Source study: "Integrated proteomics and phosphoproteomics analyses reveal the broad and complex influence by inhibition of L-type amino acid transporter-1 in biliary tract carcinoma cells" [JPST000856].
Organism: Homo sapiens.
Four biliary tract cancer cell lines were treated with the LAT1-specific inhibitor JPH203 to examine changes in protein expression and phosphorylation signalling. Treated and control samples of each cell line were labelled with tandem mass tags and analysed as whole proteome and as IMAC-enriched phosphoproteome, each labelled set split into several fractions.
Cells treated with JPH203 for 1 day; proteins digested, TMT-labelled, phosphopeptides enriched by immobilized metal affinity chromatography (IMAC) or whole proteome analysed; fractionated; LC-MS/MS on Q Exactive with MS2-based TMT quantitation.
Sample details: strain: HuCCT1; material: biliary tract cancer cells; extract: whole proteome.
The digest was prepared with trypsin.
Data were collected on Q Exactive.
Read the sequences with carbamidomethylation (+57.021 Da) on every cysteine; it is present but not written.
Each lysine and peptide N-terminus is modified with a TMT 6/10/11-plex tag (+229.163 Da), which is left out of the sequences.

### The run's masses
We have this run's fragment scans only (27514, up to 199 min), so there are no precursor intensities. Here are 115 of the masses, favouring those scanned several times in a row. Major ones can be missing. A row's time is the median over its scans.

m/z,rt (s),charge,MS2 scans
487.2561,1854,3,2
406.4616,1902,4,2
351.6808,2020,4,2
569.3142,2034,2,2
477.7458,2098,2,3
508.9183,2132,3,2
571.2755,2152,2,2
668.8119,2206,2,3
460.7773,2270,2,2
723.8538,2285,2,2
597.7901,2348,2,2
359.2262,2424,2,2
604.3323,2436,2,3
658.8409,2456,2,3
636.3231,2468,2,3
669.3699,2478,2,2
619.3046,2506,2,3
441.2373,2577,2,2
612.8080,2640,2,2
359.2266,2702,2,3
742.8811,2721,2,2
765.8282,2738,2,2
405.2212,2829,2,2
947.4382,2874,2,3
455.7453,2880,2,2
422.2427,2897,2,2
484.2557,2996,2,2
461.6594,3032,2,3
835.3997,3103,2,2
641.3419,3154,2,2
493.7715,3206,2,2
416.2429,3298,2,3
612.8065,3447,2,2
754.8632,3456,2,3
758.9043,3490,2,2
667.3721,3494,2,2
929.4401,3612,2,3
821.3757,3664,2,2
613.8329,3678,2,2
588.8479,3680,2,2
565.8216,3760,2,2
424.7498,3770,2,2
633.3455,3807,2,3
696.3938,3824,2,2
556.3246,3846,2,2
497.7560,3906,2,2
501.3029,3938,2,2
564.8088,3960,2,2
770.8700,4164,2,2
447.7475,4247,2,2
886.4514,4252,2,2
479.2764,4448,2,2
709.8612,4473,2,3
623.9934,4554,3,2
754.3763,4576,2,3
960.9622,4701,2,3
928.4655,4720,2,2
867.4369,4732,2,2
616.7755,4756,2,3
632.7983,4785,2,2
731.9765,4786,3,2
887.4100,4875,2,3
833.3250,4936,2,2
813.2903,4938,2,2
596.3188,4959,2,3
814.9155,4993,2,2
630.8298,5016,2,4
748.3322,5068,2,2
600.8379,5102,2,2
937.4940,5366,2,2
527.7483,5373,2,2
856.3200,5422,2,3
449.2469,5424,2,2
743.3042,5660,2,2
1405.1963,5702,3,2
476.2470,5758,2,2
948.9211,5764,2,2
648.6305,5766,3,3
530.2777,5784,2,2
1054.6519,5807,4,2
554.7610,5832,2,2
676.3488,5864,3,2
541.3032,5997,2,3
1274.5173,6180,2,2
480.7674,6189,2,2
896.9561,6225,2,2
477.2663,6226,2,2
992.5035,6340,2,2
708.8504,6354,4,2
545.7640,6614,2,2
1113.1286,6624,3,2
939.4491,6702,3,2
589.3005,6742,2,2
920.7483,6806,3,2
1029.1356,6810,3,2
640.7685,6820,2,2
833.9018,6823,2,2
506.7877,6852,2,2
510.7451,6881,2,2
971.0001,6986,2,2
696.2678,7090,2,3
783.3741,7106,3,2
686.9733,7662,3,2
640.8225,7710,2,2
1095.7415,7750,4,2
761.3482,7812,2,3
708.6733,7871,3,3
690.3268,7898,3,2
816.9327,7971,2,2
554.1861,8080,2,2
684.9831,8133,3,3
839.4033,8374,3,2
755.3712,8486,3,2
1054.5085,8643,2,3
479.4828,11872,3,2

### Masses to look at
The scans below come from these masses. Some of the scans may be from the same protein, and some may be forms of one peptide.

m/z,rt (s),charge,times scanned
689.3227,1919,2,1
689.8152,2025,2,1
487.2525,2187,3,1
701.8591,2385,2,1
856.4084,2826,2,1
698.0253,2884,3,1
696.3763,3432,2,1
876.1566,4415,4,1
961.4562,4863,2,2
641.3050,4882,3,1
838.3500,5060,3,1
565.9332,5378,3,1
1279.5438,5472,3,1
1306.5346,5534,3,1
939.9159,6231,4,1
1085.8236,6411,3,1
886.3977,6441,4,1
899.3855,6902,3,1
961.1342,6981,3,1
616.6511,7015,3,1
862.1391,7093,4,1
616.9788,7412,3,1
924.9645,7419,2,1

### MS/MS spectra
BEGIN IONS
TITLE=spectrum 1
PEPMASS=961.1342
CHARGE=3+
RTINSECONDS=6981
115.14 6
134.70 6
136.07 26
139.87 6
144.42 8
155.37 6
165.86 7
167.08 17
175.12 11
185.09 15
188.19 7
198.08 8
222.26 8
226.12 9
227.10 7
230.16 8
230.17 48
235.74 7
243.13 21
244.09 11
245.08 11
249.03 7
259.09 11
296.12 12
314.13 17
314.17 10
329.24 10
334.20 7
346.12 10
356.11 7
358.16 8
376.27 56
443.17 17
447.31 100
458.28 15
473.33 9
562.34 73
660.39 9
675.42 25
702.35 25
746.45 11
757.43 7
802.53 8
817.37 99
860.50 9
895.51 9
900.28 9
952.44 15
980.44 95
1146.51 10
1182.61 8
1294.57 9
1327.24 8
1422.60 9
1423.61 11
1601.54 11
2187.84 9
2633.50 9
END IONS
Assigned peaks:
- 376.27: y1 +K
- 447.31: y2 +A
- 562.34: y3 +N(+0.98)
- 675.42: y4 +I
- 746.45: y5 +A
- 860.50: y6 +N
- 329.24: b1 +V
- 458.28: b2 +E
- 702.35: b4 +ED
- 817.37: b5 +D
- 980.44: b6 +Y
- 1422.60: b10
- 1146.51: b8-H2O
- 952.44: a6
- 167.08: int(PS-H2O)
- 185.09: int(PS)
- 243.13: int(EL)
- 244.09: int(EN)
- 245.08: int(ED)
- 259.09: int(EE)
- 296.12: int(PSE-H2O)
- 314.13: int(PSE)
- 346.12: int(SEE)
- 358.16: int(LED)
- 443.17: int(PSEE)
- 136.07: immonium Y
- 230.17: tag ion
- 1423.61: b10 iso1
Peptide call: VEEDDYPSEELLEDENAIN(+0.98)AK - 0.99
From: Transport and Golgi organization protein 1 homolog (MIA3, Q5JRA6)

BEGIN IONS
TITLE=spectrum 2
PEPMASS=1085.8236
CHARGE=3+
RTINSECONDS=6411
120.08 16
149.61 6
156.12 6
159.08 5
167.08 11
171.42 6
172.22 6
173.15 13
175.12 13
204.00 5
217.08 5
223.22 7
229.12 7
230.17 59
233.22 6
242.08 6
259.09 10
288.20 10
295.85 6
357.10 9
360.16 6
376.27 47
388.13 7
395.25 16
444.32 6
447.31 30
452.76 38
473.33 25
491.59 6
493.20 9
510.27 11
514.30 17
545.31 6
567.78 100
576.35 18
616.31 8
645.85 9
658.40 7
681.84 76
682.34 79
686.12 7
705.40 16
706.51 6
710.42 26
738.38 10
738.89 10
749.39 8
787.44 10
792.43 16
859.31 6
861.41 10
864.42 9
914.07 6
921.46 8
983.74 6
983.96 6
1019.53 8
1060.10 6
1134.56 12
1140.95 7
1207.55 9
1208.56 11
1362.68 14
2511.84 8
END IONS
Assigned peaks:
- 376.27: y1 +K
- 447.31: y2 +A
- 576.35: y3 +E
- 705.40: y4 +E
- 792.43: y5 +S
- 921.46: y6 +E
- 395.25: b3^2+ +SKD
- 452.76: b4^2+ +D
- 1019.53: b5 +D
- 510.27: b5^2+
- 1134.56: b6 +D
- 567.78: b6^2+
- 1362.68: b8 +ID
- 681.84: b8^2+
- 738.38: b9^2+ +L
- 217.08: int(ES)
- 229.12: int(DI)
- 259.09: int(EE)
- 388.13: int(EEE)
- 120.08: immonium F
- 230.17: tag ion
- 682.34: b8^2+ iso1
- 738.89: b9^2+ iso1
Peptide call: SKDDDDIDLFGS(+79.97)DDEEESEEAK - 0.99
From: Elongation factor 1-beta (EEF1B2, P24534)

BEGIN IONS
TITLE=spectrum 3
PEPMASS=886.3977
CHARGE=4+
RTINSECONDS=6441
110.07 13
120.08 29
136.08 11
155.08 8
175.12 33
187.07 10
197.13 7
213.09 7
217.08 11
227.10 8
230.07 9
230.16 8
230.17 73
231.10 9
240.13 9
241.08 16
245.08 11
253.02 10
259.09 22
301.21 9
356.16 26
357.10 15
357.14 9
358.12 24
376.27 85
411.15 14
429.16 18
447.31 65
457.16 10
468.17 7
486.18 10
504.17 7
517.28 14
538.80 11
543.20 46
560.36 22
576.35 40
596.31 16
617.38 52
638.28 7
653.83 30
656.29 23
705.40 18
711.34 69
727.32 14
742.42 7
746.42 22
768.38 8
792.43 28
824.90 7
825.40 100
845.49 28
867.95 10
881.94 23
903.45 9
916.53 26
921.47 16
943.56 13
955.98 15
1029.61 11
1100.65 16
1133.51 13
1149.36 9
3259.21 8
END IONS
Against scan 2, this peptide measures about 287.11 Da heavier. Recurring here: that scan's y1, y2, y3, y4, y5 and y6. Shifted by that mass, divided by the ion's charge: that scan's b3^2+ to 538.80 (b6^2+ here), b4^2+ to 596.31 (b7^2+ here), b5^2+ to 653.83 (b8^2+ here), b6^2+ to 711.34 (b9^2+ here), b8^2+ to 825.40 (b11^2+ here).
Assigned peaks:
- 376.27: y1 +K
- 447.31: y2 +A
- 576.35: y3 +E
- 705.40: y4 +E
- 792.43: y5 +S
- 921.47: y6 +E
- 301.21: b1 +A
- 517.28: b3 +TD
- 538.80: b6^2+ +SKD
- 596.31: b7^2+ +D
- 653.83: b8^2+ +D
- 711.34: b9^2+ +D
- 825.40: b11^2+ +ID
- 881.94: b12^2+ +L
- 903.45: y6-H2O
- 943.56: b5-H2O
- 1133.51: b17-H3PO4^2+
- 217.08: int(TD)
- 231.10: int(EE-CO)
- 241.08: int(EE-H2O)
- 245.08: int(DE)
- 259.09: int(EE)
- 120.08: immonium F
- 230.17: tag ion
Peptide call: ATDSKDDDDIDLFGS(+79.97)DDEEESEEAK - 0.99
From: Elongation factor 1-beta (EEF1B2, P24534)

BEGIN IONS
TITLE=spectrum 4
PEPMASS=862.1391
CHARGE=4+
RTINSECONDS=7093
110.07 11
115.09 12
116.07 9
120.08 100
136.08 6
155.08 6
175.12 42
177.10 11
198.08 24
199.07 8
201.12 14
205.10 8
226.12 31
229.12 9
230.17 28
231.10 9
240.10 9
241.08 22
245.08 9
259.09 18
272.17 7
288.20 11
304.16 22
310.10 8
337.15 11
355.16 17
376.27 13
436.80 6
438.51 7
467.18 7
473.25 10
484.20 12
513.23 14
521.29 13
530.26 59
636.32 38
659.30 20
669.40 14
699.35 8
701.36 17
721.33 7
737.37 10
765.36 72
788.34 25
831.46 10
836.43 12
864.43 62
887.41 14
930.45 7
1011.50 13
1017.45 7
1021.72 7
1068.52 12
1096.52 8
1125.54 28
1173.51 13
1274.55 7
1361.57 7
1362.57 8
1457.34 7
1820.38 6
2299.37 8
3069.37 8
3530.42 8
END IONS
Assigned peaks:
- 175.12: y1 +R
- 304.16: y2 +E
- 530.26: y4 +PE
- 659.30: y5 +E
- 788.34: y6 +E
- 887.41: y7 +V
- 1361.57: y11
- 521.29: b2 +YQ
- 636.32: b3 +D
- 765.36: b4 +E
- 864.43: b5 +V
- 1011.50: b6 +F
- 1068.52: b7 +G
- 1125.54: b8 +G
- 513.23: y4-NH3
- 737.37: a4
- 836.43: a5
- 177.10: int(FG-CO)
- 201.12: int(VT)
- 205.10: int(FG)
- 226.12: int(PQ)
- 229.12: int(EV)
- 231.10: int(TE)
- 241.08: int(EE-H2O)
- 245.08: int(DE)
- 259.09: int(EE)
- 337.15: int(EPQ-H2O)
- 355.16: int(EPQ)
- 484.20: int(EPQE)
- 120.08: immonium F
- 136.08: immonium Y
- 230.17: tag ion
- 1362.57: y11 iso1
Peptide call: YQDEVFGGFVTEPQEESEEEVEEPEER - 0.99
From: Ras GTPase-activating protein-binding protein 1 (G3BP1, Q13283)

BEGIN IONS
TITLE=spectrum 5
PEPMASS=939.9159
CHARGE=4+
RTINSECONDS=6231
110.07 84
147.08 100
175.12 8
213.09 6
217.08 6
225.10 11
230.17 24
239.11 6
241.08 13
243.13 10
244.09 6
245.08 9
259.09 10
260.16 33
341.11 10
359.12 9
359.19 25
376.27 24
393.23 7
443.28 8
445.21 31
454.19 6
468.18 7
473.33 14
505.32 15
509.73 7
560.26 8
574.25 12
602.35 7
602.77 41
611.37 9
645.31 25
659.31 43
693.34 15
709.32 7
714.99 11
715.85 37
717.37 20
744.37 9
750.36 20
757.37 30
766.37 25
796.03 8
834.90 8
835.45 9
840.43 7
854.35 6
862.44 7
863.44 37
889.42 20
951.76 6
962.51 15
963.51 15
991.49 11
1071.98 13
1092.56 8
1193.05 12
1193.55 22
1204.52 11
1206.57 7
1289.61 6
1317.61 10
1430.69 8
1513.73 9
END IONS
Assigned peaks:
- 147.08: y1 +Q
- 260.16: y2 +L
- 602.35: b3 +TRD
- 717.37: b4 +D
- 359.19: b4^2+
- 889.42: b6 +GD
- 445.21: b6^2+
- 509.73: b7^2+ +E
- 574.25: b8^2+ +E
- 1204.52: b9 +G
- 602.77: b9^2+
- 1317.61: b10 +L
- 659.31: b10^2+
- 1430.69: b11 +L
- 715.85: b11^2+
- 766.37: b12^2+ +T
- 834.90: b13^2+ +H
- 1071.98: b17^2+
- 714.99: b17^3+
- 1193.05: b19^2+ +LE
- 243.13: y2-NH3
- 757.37: b5-NH3
- 1513.73: b12-H2O
- 1289.61: a10
- 217.08: int(SE)
- 225.10: int(HS)
- 239.11: int(TH)
- 241.08: int(EE-H2O)
- 244.09: int(QD)
- 245.08: int(DE)
- 259.09: int(EE)
- 359.12: int(ADDG)
- 468.18: int(HSQD)
- 110.07: immonium H
- 230.17: tag ion
- 1193.55: b19^2+ iso1
Peptide call: TRDDGDEEGLLTHSEEELEHSQDTDADDGALQ - 0.90
From: Isoform 1 of RNA-binding protein Raly (RALY, Q9UKM9-2) (or a close relative)

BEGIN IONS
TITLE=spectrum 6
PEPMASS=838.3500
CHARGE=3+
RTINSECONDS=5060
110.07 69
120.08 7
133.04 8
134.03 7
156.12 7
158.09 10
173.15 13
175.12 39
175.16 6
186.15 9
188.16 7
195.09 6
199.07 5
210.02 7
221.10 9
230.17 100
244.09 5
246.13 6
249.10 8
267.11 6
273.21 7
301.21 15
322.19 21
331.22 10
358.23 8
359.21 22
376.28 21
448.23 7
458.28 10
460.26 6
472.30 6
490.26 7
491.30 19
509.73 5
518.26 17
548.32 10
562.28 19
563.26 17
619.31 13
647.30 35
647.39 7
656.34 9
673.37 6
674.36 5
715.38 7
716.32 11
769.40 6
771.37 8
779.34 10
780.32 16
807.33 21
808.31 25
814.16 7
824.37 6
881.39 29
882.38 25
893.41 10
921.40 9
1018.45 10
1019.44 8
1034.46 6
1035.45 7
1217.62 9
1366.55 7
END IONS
Assigned peaks:
- 175.12: y1 +R
- 448.23: y3 +CL
- 562.28: y4 +N
- 824.37: y6 +FD
- 881.39: y7 +G
- 1018.45: y8 +H
- 509.73: y8^2+
- 301.21: b1 +A
- 358.23: b2 +G
- 518.26: b3 +C
- 647.30: b4 +E
- 807.33: b5 +C
- 1035.45: b7 +LN(+0.98)
- 1366.55: b10 +ESD
- 158.09: y1-NH3
- 808.31: b12-NH3^2+
- 273.21: a1
- 490.26: a3
- 619.31: a4
- 779.34: a5
- 110.07: immonium H
- 120.08: immonium F
- 133.04: immonium C(cam)
- 230.17: tag ion
Peptide call: AGCECLN(+0.98)ESDEHGFDNCLR - 0.90
From: Thioredoxin-like protein 1 (TXNL1, O43396)

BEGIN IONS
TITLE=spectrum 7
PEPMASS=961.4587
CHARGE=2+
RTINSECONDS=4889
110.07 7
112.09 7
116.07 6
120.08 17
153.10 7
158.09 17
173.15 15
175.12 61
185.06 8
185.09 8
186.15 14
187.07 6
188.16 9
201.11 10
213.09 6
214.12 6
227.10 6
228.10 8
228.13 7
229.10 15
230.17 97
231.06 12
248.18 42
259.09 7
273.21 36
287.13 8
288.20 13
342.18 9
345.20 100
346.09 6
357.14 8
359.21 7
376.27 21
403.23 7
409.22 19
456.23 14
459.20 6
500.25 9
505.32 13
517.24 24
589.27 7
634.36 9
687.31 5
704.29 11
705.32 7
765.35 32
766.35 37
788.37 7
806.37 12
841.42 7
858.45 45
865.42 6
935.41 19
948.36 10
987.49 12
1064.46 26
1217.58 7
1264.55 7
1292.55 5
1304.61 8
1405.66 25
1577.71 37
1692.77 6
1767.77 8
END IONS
Assigned peaks:
- 175.12: y1 +R
- 403.23: y3 +VQ(+0.98)
- 858.45: y7
- 987.49: y8 +E
- 1217.58: y10 +TE
- 1304.61: y11 +S
- 1577.71: y14 +GDT
- 345.20: b1 +N(+0.98)
- 517.24: b3 +GD
- 705.32: b5 +TS
- 806.37: b6 +T
- 935.41: b7 +E
- 1064.46: b8 +E
- 1292.55: b10 +PM
- 158.09: y1-NH3
- 287.13: y2-NH3
- 500.25: y4-NH3
- 841.42: y7-NH3
- 687.31: b5-H2O
- 788.37: b6-H2O
- 1264.55: a10
- 201.11: int(PM-CO)
- 214.12: int(NV)
- 227.10: int(EP)
- 228.13: int(LN)
- 229.10: int(PM)
- 259.09: int(EE)
- 342.18: int(PML)
- 456.23: int(PMLN)
- 112.09: immonium R-NH3
- 230.17: tag ion
Peptide call: N(+0.98)GDTSTEEPMLNVQ(+0.98)R - 0.99
From: Small ribosomal subunit protein mS34 (MRPS34, P82930)

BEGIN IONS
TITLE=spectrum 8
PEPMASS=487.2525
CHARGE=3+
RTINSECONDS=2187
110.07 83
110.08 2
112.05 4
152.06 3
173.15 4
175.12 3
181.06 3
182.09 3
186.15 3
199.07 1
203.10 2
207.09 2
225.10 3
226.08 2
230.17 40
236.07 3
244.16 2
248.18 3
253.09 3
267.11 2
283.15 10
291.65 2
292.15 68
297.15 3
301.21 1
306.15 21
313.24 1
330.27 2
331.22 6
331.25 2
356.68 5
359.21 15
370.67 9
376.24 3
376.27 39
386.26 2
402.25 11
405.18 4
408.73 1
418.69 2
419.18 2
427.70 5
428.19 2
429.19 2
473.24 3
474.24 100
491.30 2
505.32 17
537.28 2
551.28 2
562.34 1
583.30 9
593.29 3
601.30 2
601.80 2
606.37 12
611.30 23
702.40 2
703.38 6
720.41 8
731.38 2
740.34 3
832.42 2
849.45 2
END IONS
Assigned peaks:
- 376.27: y1 +K
- 505.32: y2 +E
- 606.37: y3 +T
- 720.41: y4 +N
- 849.45: y5 +E
- 359.21: b1 +E
- 474.24: b2 +D
- 611.30: b3 +H
- 306.15: b3^2+
- 740.34: b4 +E
- 370.67: b4^2+
- 427.70: b5^2+ +N
- 244.16: y2-H2O^2+
- 702.40: y4-H2O
- 703.38: y4-NH3
- 832.42: y5-NH3
- 593.29: b3-H2O
- 297.15: b3-H2O^2+
- 418.69: b5-H2O^2+
- 419.18: b5-NH3^2+
- 331.22: a1
- 583.30: a3
- 225.10: int(DH-CO)
- 253.09: int(DH)
- 267.11: int(HE)
- 110.07: immonium H
- 230.17: tag ion
Peptide call: EDHENTEK - 0.99
From: Transport and Golgi organization protein 1 homolog (MIA3, Q5JRA6)

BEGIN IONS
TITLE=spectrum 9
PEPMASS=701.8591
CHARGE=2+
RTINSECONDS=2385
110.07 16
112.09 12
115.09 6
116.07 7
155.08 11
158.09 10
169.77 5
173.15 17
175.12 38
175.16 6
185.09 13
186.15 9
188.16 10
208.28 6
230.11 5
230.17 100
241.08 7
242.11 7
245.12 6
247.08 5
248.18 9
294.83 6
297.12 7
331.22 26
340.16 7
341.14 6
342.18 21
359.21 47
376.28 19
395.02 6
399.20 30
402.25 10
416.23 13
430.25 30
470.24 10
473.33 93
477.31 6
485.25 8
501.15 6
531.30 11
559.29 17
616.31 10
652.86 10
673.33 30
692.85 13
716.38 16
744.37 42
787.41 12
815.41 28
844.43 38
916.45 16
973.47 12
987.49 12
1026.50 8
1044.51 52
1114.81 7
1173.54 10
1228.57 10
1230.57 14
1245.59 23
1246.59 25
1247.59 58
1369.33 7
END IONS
Assigned peaks:
- 175.12: y1 +R
- 416.23: y4 +GPS
- 787.41: y9
- 844.43: y10 +G
- 973.47: y11 +E
- 359.21: b1 +E
- 430.25: b2 +A
- 559.29: b3 +E
- 616.31: b4 +G
- 673.33: b5 +G
- 744.37: b6 +A
- 815.41: b7 +A
- 916.45: b8 +T
- 987.49: b9 +A
- 1044.51: b10 +G
- 158.09: y1-NH3
- 245.12: y2-NH3
- 342.18: y3-NH3
- 399.20: y4-NH3
- 470.24: y5-NH3
- 1026.50: b10-H2O
- 331.22: a1
- 402.25: a2
- 531.30: a3
- 716.38: a6
- 692.85: parent-H2O^2+
- 155.08: int(GP)
- 185.09: int(PS)
- 230.11: int(TAG)
- 242.11: int(GPS)
- 112.09: immonium R-NH3
- 230.17: tag ion
Peptide call: EAEGGAATAGPSR - 0.99
From: Vacuolar protein sorting-associated protein 18 homolog (VPS18, Q9P253)

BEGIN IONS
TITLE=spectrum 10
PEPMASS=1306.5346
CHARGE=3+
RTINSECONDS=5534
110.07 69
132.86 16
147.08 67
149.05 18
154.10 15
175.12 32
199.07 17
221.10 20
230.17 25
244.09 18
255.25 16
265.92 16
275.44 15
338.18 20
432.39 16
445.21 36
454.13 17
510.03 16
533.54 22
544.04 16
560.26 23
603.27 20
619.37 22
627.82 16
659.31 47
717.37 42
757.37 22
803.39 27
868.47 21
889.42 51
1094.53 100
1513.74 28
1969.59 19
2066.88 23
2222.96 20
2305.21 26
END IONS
Assigned peaks:
- 147.08: y1 +Q
- 717.37: b4
- 889.42: b6 +GD
- 445.21: b6^2+
- 659.31: b10^2+
- 2222.96: b17
- 757.37: b5-NH3
- 1513.74: b12-H3PO4
- 244.09: int(DGA)
- 110.07: immonium H
- 230.17: tag ion
Peptide call: TRDDGDEEGLLT(+79.97)HSEEELEHS(+79.97)QDTDADDGALQ with an M+1 precursor - 0.25; TRDDGDEEGLLT(+79.97)HSEEELEHSQDT(+79.97)DADDGALQ with an M+1 precursor - 0.15; TRDDGDEEGLLT(+79.97)HS(+79.97)EEELEHSQDTDADDGALQ with an M+1 precursor - 0.15
From: Isoform 1 of RNA-binding protein Raly (RALY, Q9UKM9-2) (or a close relative), if the peptide is right

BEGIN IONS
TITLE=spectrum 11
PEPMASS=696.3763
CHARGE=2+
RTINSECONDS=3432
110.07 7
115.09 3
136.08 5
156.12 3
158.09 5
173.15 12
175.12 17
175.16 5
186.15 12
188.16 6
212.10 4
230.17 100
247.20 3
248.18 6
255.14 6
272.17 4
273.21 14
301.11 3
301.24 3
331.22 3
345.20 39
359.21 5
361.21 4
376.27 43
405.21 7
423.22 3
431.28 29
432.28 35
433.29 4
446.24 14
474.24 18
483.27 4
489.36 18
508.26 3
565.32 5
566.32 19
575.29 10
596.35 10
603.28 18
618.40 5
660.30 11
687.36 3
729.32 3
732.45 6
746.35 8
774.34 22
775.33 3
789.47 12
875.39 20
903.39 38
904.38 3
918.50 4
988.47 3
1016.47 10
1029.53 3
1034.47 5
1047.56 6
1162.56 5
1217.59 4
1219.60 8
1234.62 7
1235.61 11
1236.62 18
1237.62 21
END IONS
Assigned peaks:
- 376.27: y1 +K
- 489.36: y2 +I
- 618.40: y3 +E
- 732.45: y4 +N
- 789.47: y5 +G
- 918.50: y6 +E
- 1047.56: y7 +E
- 345.20: b1 +D
- 474.24: b2 +E
- 603.28: b3 +E
- 660.30: b4 +G
- 774.34: b5 +N
- 903.39: b6 +E
- 1016.47: b7 +I
- 1029.53: y7-H2O
- 446.24: a2
- 575.29: a3
- 746.35: a5
- 875.39: a6
- 988.47: a7
- 687.36: parent-H2O^2+
- 301.11: int(EGN)
- 230.17: tag ion
Peptide call: DEEGNEIK - 0.99
From: RNA polymerase-associated protein LEO1 (LEO1, Q8WVC0)

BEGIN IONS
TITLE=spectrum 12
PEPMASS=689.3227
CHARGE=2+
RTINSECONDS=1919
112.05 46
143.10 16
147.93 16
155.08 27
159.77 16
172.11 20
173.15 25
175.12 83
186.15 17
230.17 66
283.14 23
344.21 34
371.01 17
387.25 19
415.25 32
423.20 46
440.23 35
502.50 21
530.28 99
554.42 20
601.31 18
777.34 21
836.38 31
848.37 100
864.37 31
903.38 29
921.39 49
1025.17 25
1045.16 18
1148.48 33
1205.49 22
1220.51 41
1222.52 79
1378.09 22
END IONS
Assigned peaks:
- 175.12: y1 +R
- 601.31: y6
- 848.37: y8 +CS
- 344.21: b1 +N
- 415.25: b2 +A
- 530.28: b3 +D
- 777.34: b5 +CS
- 864.37: b6 +S
- 921.39: b7 +G
- 440.23: y4-NH3
- 903.38: b7-H2O
- 387.25: a2
- 836.38: a6
- 155.08: int(GP)
- 283.14: int(PGQ)
- 230.17: tag ion
Peptide call: NADCSSGPGQR - 0.99
From: Cancer-related nucleoside-triphosphatase (NTPCR, Q9BSD7)

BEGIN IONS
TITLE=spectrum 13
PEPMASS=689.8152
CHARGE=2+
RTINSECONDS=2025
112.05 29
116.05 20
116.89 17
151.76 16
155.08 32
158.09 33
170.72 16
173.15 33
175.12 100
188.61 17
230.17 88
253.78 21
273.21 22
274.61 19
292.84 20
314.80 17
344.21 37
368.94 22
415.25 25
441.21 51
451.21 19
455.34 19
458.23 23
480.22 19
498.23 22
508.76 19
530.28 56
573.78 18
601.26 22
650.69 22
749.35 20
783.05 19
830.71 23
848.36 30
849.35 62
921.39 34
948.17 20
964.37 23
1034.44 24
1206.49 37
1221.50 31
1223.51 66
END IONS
Relative to scan 12, this peptide measures about 0.98 Da heavier. Recurring here: that scan's b1, b2, b3, b7 and y1. Moved by the same mass: scan 12's y8 to 849.35.
Assigned peaks:
- 175.12: y1 +R
- 458.23: y4 +PGQ(+0.98)
- 849.35: y8
- 964.37: y9 +D
- 344.21: b1 +N
- 415.25: b2 +A
- 530.28: b3 +D
- 921.39: b7
- 158.09: y1-NH3
- 441.21: y4-NH3
- 498.23: y5-NH3
- 230.17: tag ion
Peptide call: NADCSSGPGQ(+0.98)R - 0.95
From: Cancer-related nucleoside-triphosphatase (NTPCR, Q9BSD7)

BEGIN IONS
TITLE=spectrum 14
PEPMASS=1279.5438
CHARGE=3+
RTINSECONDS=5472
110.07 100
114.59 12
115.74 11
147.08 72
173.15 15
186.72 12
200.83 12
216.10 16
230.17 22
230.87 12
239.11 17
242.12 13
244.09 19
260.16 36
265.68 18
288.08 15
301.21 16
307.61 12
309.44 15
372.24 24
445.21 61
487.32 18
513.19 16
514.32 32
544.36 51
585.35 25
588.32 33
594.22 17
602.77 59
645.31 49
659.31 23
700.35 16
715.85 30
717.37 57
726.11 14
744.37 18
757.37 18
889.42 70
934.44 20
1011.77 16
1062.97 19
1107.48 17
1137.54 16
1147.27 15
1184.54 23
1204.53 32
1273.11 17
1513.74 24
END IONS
Against scan 5, this peptide measures about 79.98 Da heavier. Shared peaks include scan 5's b6, b6^2+, b9, b9^2+, b10^2+, b11^2+, y1 and y2.
Assigned peaks:
- 147.08: y1 +Q
- 260.16: y2 +L
- 487.32: b2 +TR
- 717.37: b4 +DD
- 889.42: b6 +GD
- 445.21: b6^2+
- 1204.53: b9 +EEG
- 602.77: b9^2+
- 659.31: b10^2+ +L
- 715.85: b11^2+ +L
- 700.35: b4-NH3
- 757.37: b5-NH3
- 1513.74: b12-H3PO4
- 1062.97: b17-H3PO4^2+
- 216.10: int(SQ)
- 244.09: int(QD)
- 288.08: int(DDG)
- 110.07: immonium H
- 230.17: tag ion
Peptide call: TRDDGDEEGLLT(+79.97)HSEEELEHSQDTDADDGALQ - 0.80
From: Isoform 1 of RNA-binding protein Raly (RALY, Q9UKM9-2) (or a close relative), if the peptide is right

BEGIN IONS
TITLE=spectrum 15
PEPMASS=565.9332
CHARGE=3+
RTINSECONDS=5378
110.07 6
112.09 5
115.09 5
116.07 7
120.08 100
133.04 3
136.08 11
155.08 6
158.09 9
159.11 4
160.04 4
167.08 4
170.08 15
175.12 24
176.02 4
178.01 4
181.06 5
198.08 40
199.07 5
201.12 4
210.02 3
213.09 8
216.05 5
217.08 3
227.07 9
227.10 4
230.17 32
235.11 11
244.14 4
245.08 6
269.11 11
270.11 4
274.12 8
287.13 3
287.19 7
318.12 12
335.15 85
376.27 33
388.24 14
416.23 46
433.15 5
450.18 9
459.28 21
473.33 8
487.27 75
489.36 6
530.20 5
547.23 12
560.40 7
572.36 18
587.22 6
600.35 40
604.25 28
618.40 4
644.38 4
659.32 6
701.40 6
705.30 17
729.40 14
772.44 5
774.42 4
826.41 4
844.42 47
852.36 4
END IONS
Assigned peaks:
- 175.12: y1 +R
- 335.15: y2 +C
- 450.18: y3 +D
- 547.23: y4 +P
- 274.12: y4^2+
- 604.25: y5 +G
- 705.30: y6 +T
- 852.36: y7 +F
- 287.19: b1 +G
- 416.23: b2 +E
- 487.27: b3 +A
- 600.35: b4 +L
- 729.40: b5 +E
- 844.42: b6 +D
- 158.09: y1-NH3
- 318.12: y2-NH3
- 433.15: y3-NH3
- 217.08: y3-NH3^2+
- 530.20: y4-NH3
- 587.22: y5-NH3
- 826.41: b6-H2O
- 388.24: a2
- 459.28: a3
- 572.36: a4
- 701.40: a5
- 155.08: int(GP)
- 213.09: int(PD)
- 227.07: int(ED-H2O)
- 245.08: int(ED)
- 270.11: int(GPD)
- 112.09: immonium R-NH3
- 120.08: immonium F
- 133.04: immonium C(cam)
- 230.17: tag ion
Peptide call: GEALEDFTGPDCR - 0.99
From: Transport and Golgi organization protein 1 homolog (MIA3, Q5JRA6)

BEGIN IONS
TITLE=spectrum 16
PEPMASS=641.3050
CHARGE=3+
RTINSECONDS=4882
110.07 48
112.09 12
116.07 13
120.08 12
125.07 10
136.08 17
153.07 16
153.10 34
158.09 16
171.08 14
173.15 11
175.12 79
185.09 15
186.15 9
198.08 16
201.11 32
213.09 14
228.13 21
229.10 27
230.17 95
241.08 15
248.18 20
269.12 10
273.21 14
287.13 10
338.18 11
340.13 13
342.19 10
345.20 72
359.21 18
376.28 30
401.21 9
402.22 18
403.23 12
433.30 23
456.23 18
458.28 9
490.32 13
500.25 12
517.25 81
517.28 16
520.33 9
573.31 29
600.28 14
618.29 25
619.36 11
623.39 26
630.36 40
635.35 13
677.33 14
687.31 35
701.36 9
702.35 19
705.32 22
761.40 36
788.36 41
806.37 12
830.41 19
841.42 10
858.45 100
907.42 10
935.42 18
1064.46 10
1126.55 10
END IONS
Same neutral mass as scan 7, at another charge and at about the same time. Shared peaks include scan 7's b3, b5, b6, b7, b8, y1, y3 and y7.
Assigned peaks:
- 175.12: y1 +R
- 403.23: y3 +VQ(+0.98)
- 517.28: y4 +N
- 630.36: y5 +L
- 761.40: y6 +M
- 858.45: y7 +P
- 345.20: b1 +N(+0.98)
- 402.22: b2 +G
- 517.25: b3 +D
- 618.29: b4 +T
- 705.32: b5 +S
- 806.37: b6 +T
- 935.42: b7 +E
- 1064.46: b8 +E
- 158.09: y1-NH3
- 287.13: y2-NH3
- 500.25: y4-NH3
- 841.42: y7-NH3
- 600.28: b4-H2O
- 687.31: b5-H2O
- 788.36: b6-H2O
- 677.33: a5
- 907.42: a7
- 201.11: int(PM-CO)
- 228.13: int(LN)
- 229.10: int(PM)
- 342.19: int(PML)
- 456.23: int(PMLN)
- 112.09: immonium R-NH3
- 230.17: tag ion
Peptide call: N(+0.98)GDTSTEEPMLNVQ(+0.98)R - 0.99
From: Small ribosomal subunit protein mS34 (MRPS34, P82930)

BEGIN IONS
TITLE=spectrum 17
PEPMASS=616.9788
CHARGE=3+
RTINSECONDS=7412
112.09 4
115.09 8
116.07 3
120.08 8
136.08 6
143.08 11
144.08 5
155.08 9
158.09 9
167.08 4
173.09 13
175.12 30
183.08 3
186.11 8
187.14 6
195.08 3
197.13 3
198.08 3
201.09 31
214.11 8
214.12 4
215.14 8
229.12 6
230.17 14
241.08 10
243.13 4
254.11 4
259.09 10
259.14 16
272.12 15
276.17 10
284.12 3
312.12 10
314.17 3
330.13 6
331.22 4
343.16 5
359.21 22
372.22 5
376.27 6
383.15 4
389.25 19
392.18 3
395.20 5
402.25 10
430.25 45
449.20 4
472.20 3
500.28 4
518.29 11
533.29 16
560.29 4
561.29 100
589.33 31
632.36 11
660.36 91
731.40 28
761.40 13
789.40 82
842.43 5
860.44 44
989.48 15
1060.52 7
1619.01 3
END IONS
Assigned peaks:
- 175.12: y1 +R
- 276.17: y2 +T
- 389.25: y3 +I
- 518.29: y4 +E
- 589.33: y5 +A
- 731.40: y7 +AA
- 1060.52: y10 +AEE
- 359.21: b1 +E
- 430.25: b2 +A
- 561.29: b3 +M
- 660.36: b4 +V
- 789.40: b5 +Q(+0.98)
- 860.44: b6 +A
- 989.48: b7 +E
- 158.09: y1-NH3
- 259.14: y2-NH3
- 372.22: y3-NH3
- 500.28: y4-H2O
- 842.43: b6-H2O
- 331.22: a1
- 402.25: a2
- 533.29: a3
- 632.36: a4
- 761.40: a5
- 115.09: int(AA-CO)
- 143.08: int(AA)
- 173.09: int(Q(+0.98)A-CO)
- 187.14: int(IT-CO)
- 197.13: int(IT-H2O)
- 201.09: int(Q(+0.98)A)
- 214.12: int(AAA)
- 215.14: int(IT)
- 229.12: int(VQ(+0.98))
- 241.08: int(EE-H2O)
- 243.13: int(EI)
- 254.11: int(EAA-H2O)
- 259.09: int(EE)
- 272.12: int(EAA)
- 312.12: int(Q(+0.98)AE-H2O)
- 314.17: int(AEI)
- 330.13: int(Q(+0.98)AE)
- 343.16: int(EAAA)
- 112.09: immonium R-NH3
- 230.17: tag ion
Peptide call: EAMVQ(+0.98)AEEAAAEITR - 0.98
From: Nucleolar protein 56 (NOP56, O00567)

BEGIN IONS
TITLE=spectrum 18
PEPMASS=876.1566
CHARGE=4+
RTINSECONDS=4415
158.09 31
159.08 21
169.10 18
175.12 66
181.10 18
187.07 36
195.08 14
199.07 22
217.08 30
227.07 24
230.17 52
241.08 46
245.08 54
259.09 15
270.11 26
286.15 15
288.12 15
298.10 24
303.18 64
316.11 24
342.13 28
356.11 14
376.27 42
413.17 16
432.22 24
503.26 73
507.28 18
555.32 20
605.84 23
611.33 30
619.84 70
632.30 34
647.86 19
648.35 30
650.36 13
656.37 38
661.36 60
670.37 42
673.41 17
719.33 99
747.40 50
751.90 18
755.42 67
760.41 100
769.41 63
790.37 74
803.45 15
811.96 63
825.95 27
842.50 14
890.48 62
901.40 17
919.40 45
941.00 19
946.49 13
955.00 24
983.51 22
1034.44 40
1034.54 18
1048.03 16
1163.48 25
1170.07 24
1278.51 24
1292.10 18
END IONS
Assigned peaks:
- 175.12: y1 +R
- 303.18: y3 +GA
- 432.22: y4 +E
- 503.26: y5 +A
- 632.30: y6 +E
- 719.33: y7 +S
- 790.37: y8 +A
- 919.40: y9 +E
- 1034.44: y10 +D
- 1163.48: y11 +E
- 1278.51: y12 +D
- 555.32: b9^2+
- 619.84: b10^2+ +E
- 670.37: b11^2+ +T
- 769.41: b13^2+ +PT
- 825.95: b14^2+ +I
- 890.48: b15^2+ +E
- 955.00: b16^2+ +E
- 983.51: b17^2+ +G
- 1048.03: b18^2+ +E
- 1170.07: b20^2+ +ED
- 1292.10: b22^2+ +ED
- 158.09: y1-NH3
- 286.15: y3-NH3
- 901.40: y9-H2O
- 611.33: b10-NH3^2+
- 661.36: b11-H2O^2+
- 760.41: b13-H2O^2+
- 946.49: b16-NH3^2+
- 159.08: int(AS)
- 187.07: int(GE)
- 199.07: int(SE-H2O)
- 217.08: int(SE)
- 227.07: int(ED-H2O)
- 241.08: int(EE-H2O)
- 245.08: int(ED)
- 259.09: int(EE)
- 270.11: int(TGE-H2O)
- 288.12: int(TGE)
- 298.10: int(EEG-H2O)
- 316.11: int(EEG)
- 230.17: tag ion
Peptide call: RRPGASPTGETPTIEEGEEDEDEASEAEGAR - 0.99
From: Anion exchange protein 2 (SLC4A2, P04920)

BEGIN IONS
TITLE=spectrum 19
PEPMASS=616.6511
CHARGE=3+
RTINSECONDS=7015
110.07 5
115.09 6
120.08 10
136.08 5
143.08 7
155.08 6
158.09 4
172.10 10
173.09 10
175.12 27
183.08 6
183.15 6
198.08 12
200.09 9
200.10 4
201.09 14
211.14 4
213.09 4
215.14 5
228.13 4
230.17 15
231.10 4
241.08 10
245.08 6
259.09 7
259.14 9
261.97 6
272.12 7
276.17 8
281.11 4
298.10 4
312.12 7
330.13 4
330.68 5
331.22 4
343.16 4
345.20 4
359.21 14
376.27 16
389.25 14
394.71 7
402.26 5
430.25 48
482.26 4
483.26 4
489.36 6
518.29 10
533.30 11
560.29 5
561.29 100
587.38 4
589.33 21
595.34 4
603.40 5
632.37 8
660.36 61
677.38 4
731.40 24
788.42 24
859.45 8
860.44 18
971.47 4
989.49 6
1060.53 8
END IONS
Compared with scan 17, the neutral mass is about 0.98 Da lighter. Shared peaks include scan 17's b4, y1, y2, y3, y4, y5, y7 and y10. Moved by the same mass: scan 17's b5 to 788.42, b6 to 859.45.
Assigned peaks:
- 175.12: y1 +R
- 276.17: y2 +T
- 389.25: y3 +I
- 518.29: y4 +E
- 589.33: y5 +A
- 731.40: y7 +AA
- 860.44: y8 +E
- 989.49: y9 +E
- 1060.53: y10 +A
- 359.21: b1 +E
- 430.25: b2 +A
- 561.29: b3 +M
- 660.36: b4 +V
- 788.42: b5 +Q
- 859.45: b6 +A
- 158.09: y1-NH3
- 259.14: y2-NH3
- 971.47: b7-NH3
- 331.22: a1
- 402.26: a2
- 533.30: a3
- 632.37: a4
- 115.09: int(AA-CO)
- 143.08: int(AA)
- 173.09: int(AE-CO)
- 183.08: int(AE-H2O)
- 200.10: int(QA)
- 201.09: int(AE)
- 215.14: int(IT)
- 228.13: int(VQ)
- 231.10: int(EE-CO)
- 241.08: int(EE-H2O)
- 259.09: int(EE)
- 272.12: int(EAA)
- 312.12: int(AEE-H2O)
- 330.13: int(AEE)
- 343.16: int(EAAA)
- 230.17: tag ion
Peptide call: EAMVQAEEAAAEITR - 0.99
From: Nucleolar protein 56 (NOP56, O00567)

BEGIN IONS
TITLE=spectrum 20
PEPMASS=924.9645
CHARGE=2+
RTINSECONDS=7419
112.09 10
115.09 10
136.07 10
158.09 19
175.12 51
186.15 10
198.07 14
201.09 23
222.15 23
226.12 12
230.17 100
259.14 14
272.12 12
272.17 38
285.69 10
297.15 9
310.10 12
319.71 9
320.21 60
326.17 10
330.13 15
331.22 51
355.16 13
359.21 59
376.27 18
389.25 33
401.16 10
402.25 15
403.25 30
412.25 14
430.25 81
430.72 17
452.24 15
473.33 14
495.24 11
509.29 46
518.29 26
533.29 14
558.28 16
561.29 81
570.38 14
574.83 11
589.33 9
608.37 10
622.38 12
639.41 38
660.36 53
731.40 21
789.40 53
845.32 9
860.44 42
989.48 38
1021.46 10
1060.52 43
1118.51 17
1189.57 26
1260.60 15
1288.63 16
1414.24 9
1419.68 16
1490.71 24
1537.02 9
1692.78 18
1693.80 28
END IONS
Same neutral mass as scan 17, at another charge and at about the same time. Recurring here: scan 17's b6, b7, y1, y3, y4, y5, y7 and y10.
Assigned peaks:
- 175.12: y1 +R
- 389.25: y3 +IT
- 518.29: y4 +E
- 589.33: y5 +A
- 731.40: y7 +AA
- 430.72: y8^2+ +E
- 495.24: y9^2+ +E
- 1060.52: y10 +A
- 1288.63: y12 +VQ(+0.98)
- 1419.68: y13 +M
- 1490.71: y14 +A
- 359.21: b1 +E
- 430.25: b2 +A
- 561.29: b3 +M
- 660.36: b4 +V
- 789.40: b5 +Q(+0.98)
- 860.44: b6 +A
- 989.48: b7 +E
- 1118.51: b8 +E
- 1189.57: b9 +A
- 1260.60: b10 +A
- 158.09: y1-NH3
- 259.14: y2-NH3
- 331.22: a1
- 402.25: a2
- 533.29: a3
- 201.09: int(Q(+0.98)A)
- 272.12: int(EAA)
- 330.13: int(Q(+0.98)AE)
- 401.16: int(AEEA)
- 112.09: immonium R-NH3
- 230.17: tag ion
Peptide call: EAMVQ(+0.98)AEEAAAEITR - 0.99
From: Nucleolar protein 56 (NOP56, O00567)

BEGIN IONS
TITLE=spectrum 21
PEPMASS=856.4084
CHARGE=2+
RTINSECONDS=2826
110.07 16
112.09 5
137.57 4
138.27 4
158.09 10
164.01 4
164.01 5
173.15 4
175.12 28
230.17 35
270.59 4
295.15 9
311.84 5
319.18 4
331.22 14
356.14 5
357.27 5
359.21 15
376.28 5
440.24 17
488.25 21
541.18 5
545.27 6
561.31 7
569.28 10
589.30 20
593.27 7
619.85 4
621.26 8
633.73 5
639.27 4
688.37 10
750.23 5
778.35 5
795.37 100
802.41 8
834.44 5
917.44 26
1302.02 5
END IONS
Assigned peaks:
- 175.12: y1 +R
- 440.24: y4 +AGH
- 569.28: y5 +E
- 795.37: y7 +PE
- 359.21: b1 +E
- 488.25: b2 +E
- 589.30: b3 +T
- 688.37: b4 +V
- 802.41: b5 +N
- 917.44: b6 +D
- 158.09: y1-NH3
- 295.15: y2-NH3
- 778.35: y7-NH3
- 331.22: a1
- 561.31: a3
- 356.14: int(PEE)
- 621.26: int(PEEAGH)
- 110.07: immonium H
- 112.09: immonium R-NH3
- 230.17: tag ion
Peptide call: EETVNDPEEAGHR - 0.99
From: Nucleolar protein 56 (NOP56, O00567)

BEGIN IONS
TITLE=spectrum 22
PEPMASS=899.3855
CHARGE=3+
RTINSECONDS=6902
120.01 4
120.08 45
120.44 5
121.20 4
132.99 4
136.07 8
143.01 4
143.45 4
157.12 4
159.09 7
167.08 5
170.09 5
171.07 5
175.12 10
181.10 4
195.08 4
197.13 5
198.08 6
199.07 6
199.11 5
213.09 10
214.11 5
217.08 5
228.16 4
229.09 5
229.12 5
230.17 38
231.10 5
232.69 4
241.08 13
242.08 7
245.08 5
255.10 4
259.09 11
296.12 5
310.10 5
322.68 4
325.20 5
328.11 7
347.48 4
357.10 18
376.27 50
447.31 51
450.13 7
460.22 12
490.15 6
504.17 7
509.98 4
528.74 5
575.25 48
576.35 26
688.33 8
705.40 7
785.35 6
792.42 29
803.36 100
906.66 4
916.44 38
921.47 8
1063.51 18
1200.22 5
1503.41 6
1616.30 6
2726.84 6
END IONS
Compared with scan 2, this peptide measures about 559.31 Da lighter. Shared peaks include that scan's y1, y2, y3, y4, y5 and y6. Shifted by that mass: that scan's b5 to 460.22 (b2 here), b6 to 575.25 (b3 here), b8 to 803.36 (b5 here).
Assigned peaks:
- 376.27: y1 +K
- 447.31: y2 +A
- 576.35: y3 +E
- 705.40: y4 +E
- 792.42: y5 +S
- 921.47: y6 +E
- 460.22: b2 +DD
- 575.25: b3 +D
- 688.33: b4 +I
- 803.36: b5 +D
- 916.44: b6 +L
- 1063.51: b7 +F
- 785.35: b5-H2O
- 199.07: int(ES-H2O)
- 217.08: int(ES)
- 229.12: int(DI)
- 231.10: int(EE-CO)
- 241.08: int(EE-H2O)
- 245.08: int(DE)
- 259.09: int(EE)
- 120.08: immonium F
- 230.17: tag ion
Peptide call: DDDIDLFGS(+79.97)DDEEESEEAK - 0.99
From: Elongation factor 1-beta (EEF1B2, P24534)

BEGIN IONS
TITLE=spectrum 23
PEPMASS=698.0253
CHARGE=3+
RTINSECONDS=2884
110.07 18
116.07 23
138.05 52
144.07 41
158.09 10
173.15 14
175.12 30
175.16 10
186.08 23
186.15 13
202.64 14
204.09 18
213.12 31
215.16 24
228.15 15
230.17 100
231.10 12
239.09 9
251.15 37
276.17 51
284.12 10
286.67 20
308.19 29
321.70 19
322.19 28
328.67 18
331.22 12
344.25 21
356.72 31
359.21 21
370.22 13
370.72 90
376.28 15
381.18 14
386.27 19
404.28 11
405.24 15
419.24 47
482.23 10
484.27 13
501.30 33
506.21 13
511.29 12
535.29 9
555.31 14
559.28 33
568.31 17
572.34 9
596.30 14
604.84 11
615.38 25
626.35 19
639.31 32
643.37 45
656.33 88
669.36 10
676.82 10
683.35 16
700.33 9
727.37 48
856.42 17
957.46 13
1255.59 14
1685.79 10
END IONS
Assigned peaks:
- 175.12: y1 +R
- 276.17: y2 +T
- 559.28: y5 +PGE
- 656.33: y6 +P
- 328.67: y6^2+
- 727.37: y7 +A
- 856.42: y8 +E
- 957.46: y9 +T
- 1255.59: y12 +PSN
- 676.82: y13^2+ +P
- 386.27: b1 +R
- 501.30: b2 +N(+0.98)
- 251.15: b2^2+
- 572.34: b3 +A
- 286.67: b3^2+
- 643.37: b4 +A
- 322.19: b4^2+
- 370.72: b5^2+ +P
- 419.24: b6^2+ +P
- 511.29: b8^2+ +PS
- 568.31: b9^2+ +N
- 683.35: b11^2+ +TE
- 158.09: y1-NH3
- 639.31: y6-NH3
- 484.27: b2-NH3
- 555.31: b3-NH3
- 626.35: b4-NH3
- 615.38: a4
- 231.10: int(TE)
- 284.12: int(PGE)
- 381.18: int(PPGE)
- 482.23: int(PPGET)
- 230.17: tag ion
Peptide call: RN(+0.98)AAPPPSNTEAPPGETR - 0.99
From: ATP-dependent RNA helicase DDX24 (DDX24, Q9GZR7)

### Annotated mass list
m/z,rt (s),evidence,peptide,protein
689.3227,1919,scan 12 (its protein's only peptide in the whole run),NADCSSGPGQR,NTPCR (rests on one peptide)
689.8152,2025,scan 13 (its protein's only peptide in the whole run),NADCSSGPGQ(+0.98)R,NTPCR (rests on one peptide)
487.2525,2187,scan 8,EDHENTEK,MIA3
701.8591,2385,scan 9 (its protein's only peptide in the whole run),EAEGGAATAGPSR,VPS18 (rests on one peptide)
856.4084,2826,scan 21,EETVNDPEEAGHR,NOP56
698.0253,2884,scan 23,RN(+0.98)AAPPPSNTEAPPGETR,DDX24
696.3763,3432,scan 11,DEEGNEIK,LEO1
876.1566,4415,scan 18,RRPGASPTGETPTIEEGEEDEDEASEAEGAR,SLC4A2
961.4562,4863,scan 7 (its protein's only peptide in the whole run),N(+0.98)GDTSTEEPMLNVQ(+0.98)R,MRPS34 (rests on one peptide)
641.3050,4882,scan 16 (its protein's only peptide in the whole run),N(+0.98)GDTSTEEPMLNVQ(+0.98)R,MRPS34 (rests on one peptide)
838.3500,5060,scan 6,AGCECLN(+0.98)ESDEHGFDNCLR,TXNL1
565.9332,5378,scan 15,GEALEDFTGPDCR,MIA3
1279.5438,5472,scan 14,TRDDGDEEGLLT(+79.97)HSEEELEHSQDTDADDGALQ (uncertain),"RALY (or a close relative), if the peptide is right"
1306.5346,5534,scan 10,TRDDGDEEGLLT(+79.97)HSEEELEHS(+79.97)QDTDADDGALQ with an M+1 precursor (only a guess),"RALY (or a close relative), if the peptide is right"
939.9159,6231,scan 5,TRDDGDEEGLLTHSEEELEHSQDTDADDGALQ,RALY (or a close relative)
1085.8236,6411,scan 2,SKDDDDIDLFGS(+79.97)DDEEESEEAK,EEF1B2
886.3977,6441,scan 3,ATDSKDDDDIDLFGS(+79.97)DDEEESEEAK,EEF1B2
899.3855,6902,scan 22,DDDIDLFGS(+79.97)DDEEESEEAK,EEF1B2
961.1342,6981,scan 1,VEEDDYPSEELLEDENAIN(+0.98)AK,MIA3
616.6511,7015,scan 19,EAMVQAEEAAAEITR,NOP56
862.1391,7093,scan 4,YQDEVFGGFVTEPQEESEEEVEEPEER,G3BP1
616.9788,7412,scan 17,EAMVQ(+0.98)AEEAAAEITR,NOP56
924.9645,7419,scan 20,EAMVQ(+0.98)AEEAAAEITR,NOP56

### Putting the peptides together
- Scans 1, 8 and 15: 3 peptides of Transport and Golgi organization protein 1 homolog (MIA3, Q5JRA6). These scans cover residues 50-62, 720-740 and 878-885 of its 1907 residues.
- Scans 2, 3 and 22: 3 peptides of Elongation factor 1-beta (EEF1B2, P24534). These scans cover residues 92-116 of its 225 residues.
- Scans 17, 19, 20 and 21: 2 peptides of Nucleolar protein 56 (NOP56, O00567). These scans cover residues 423-437 and 541-553 of its 594 residues.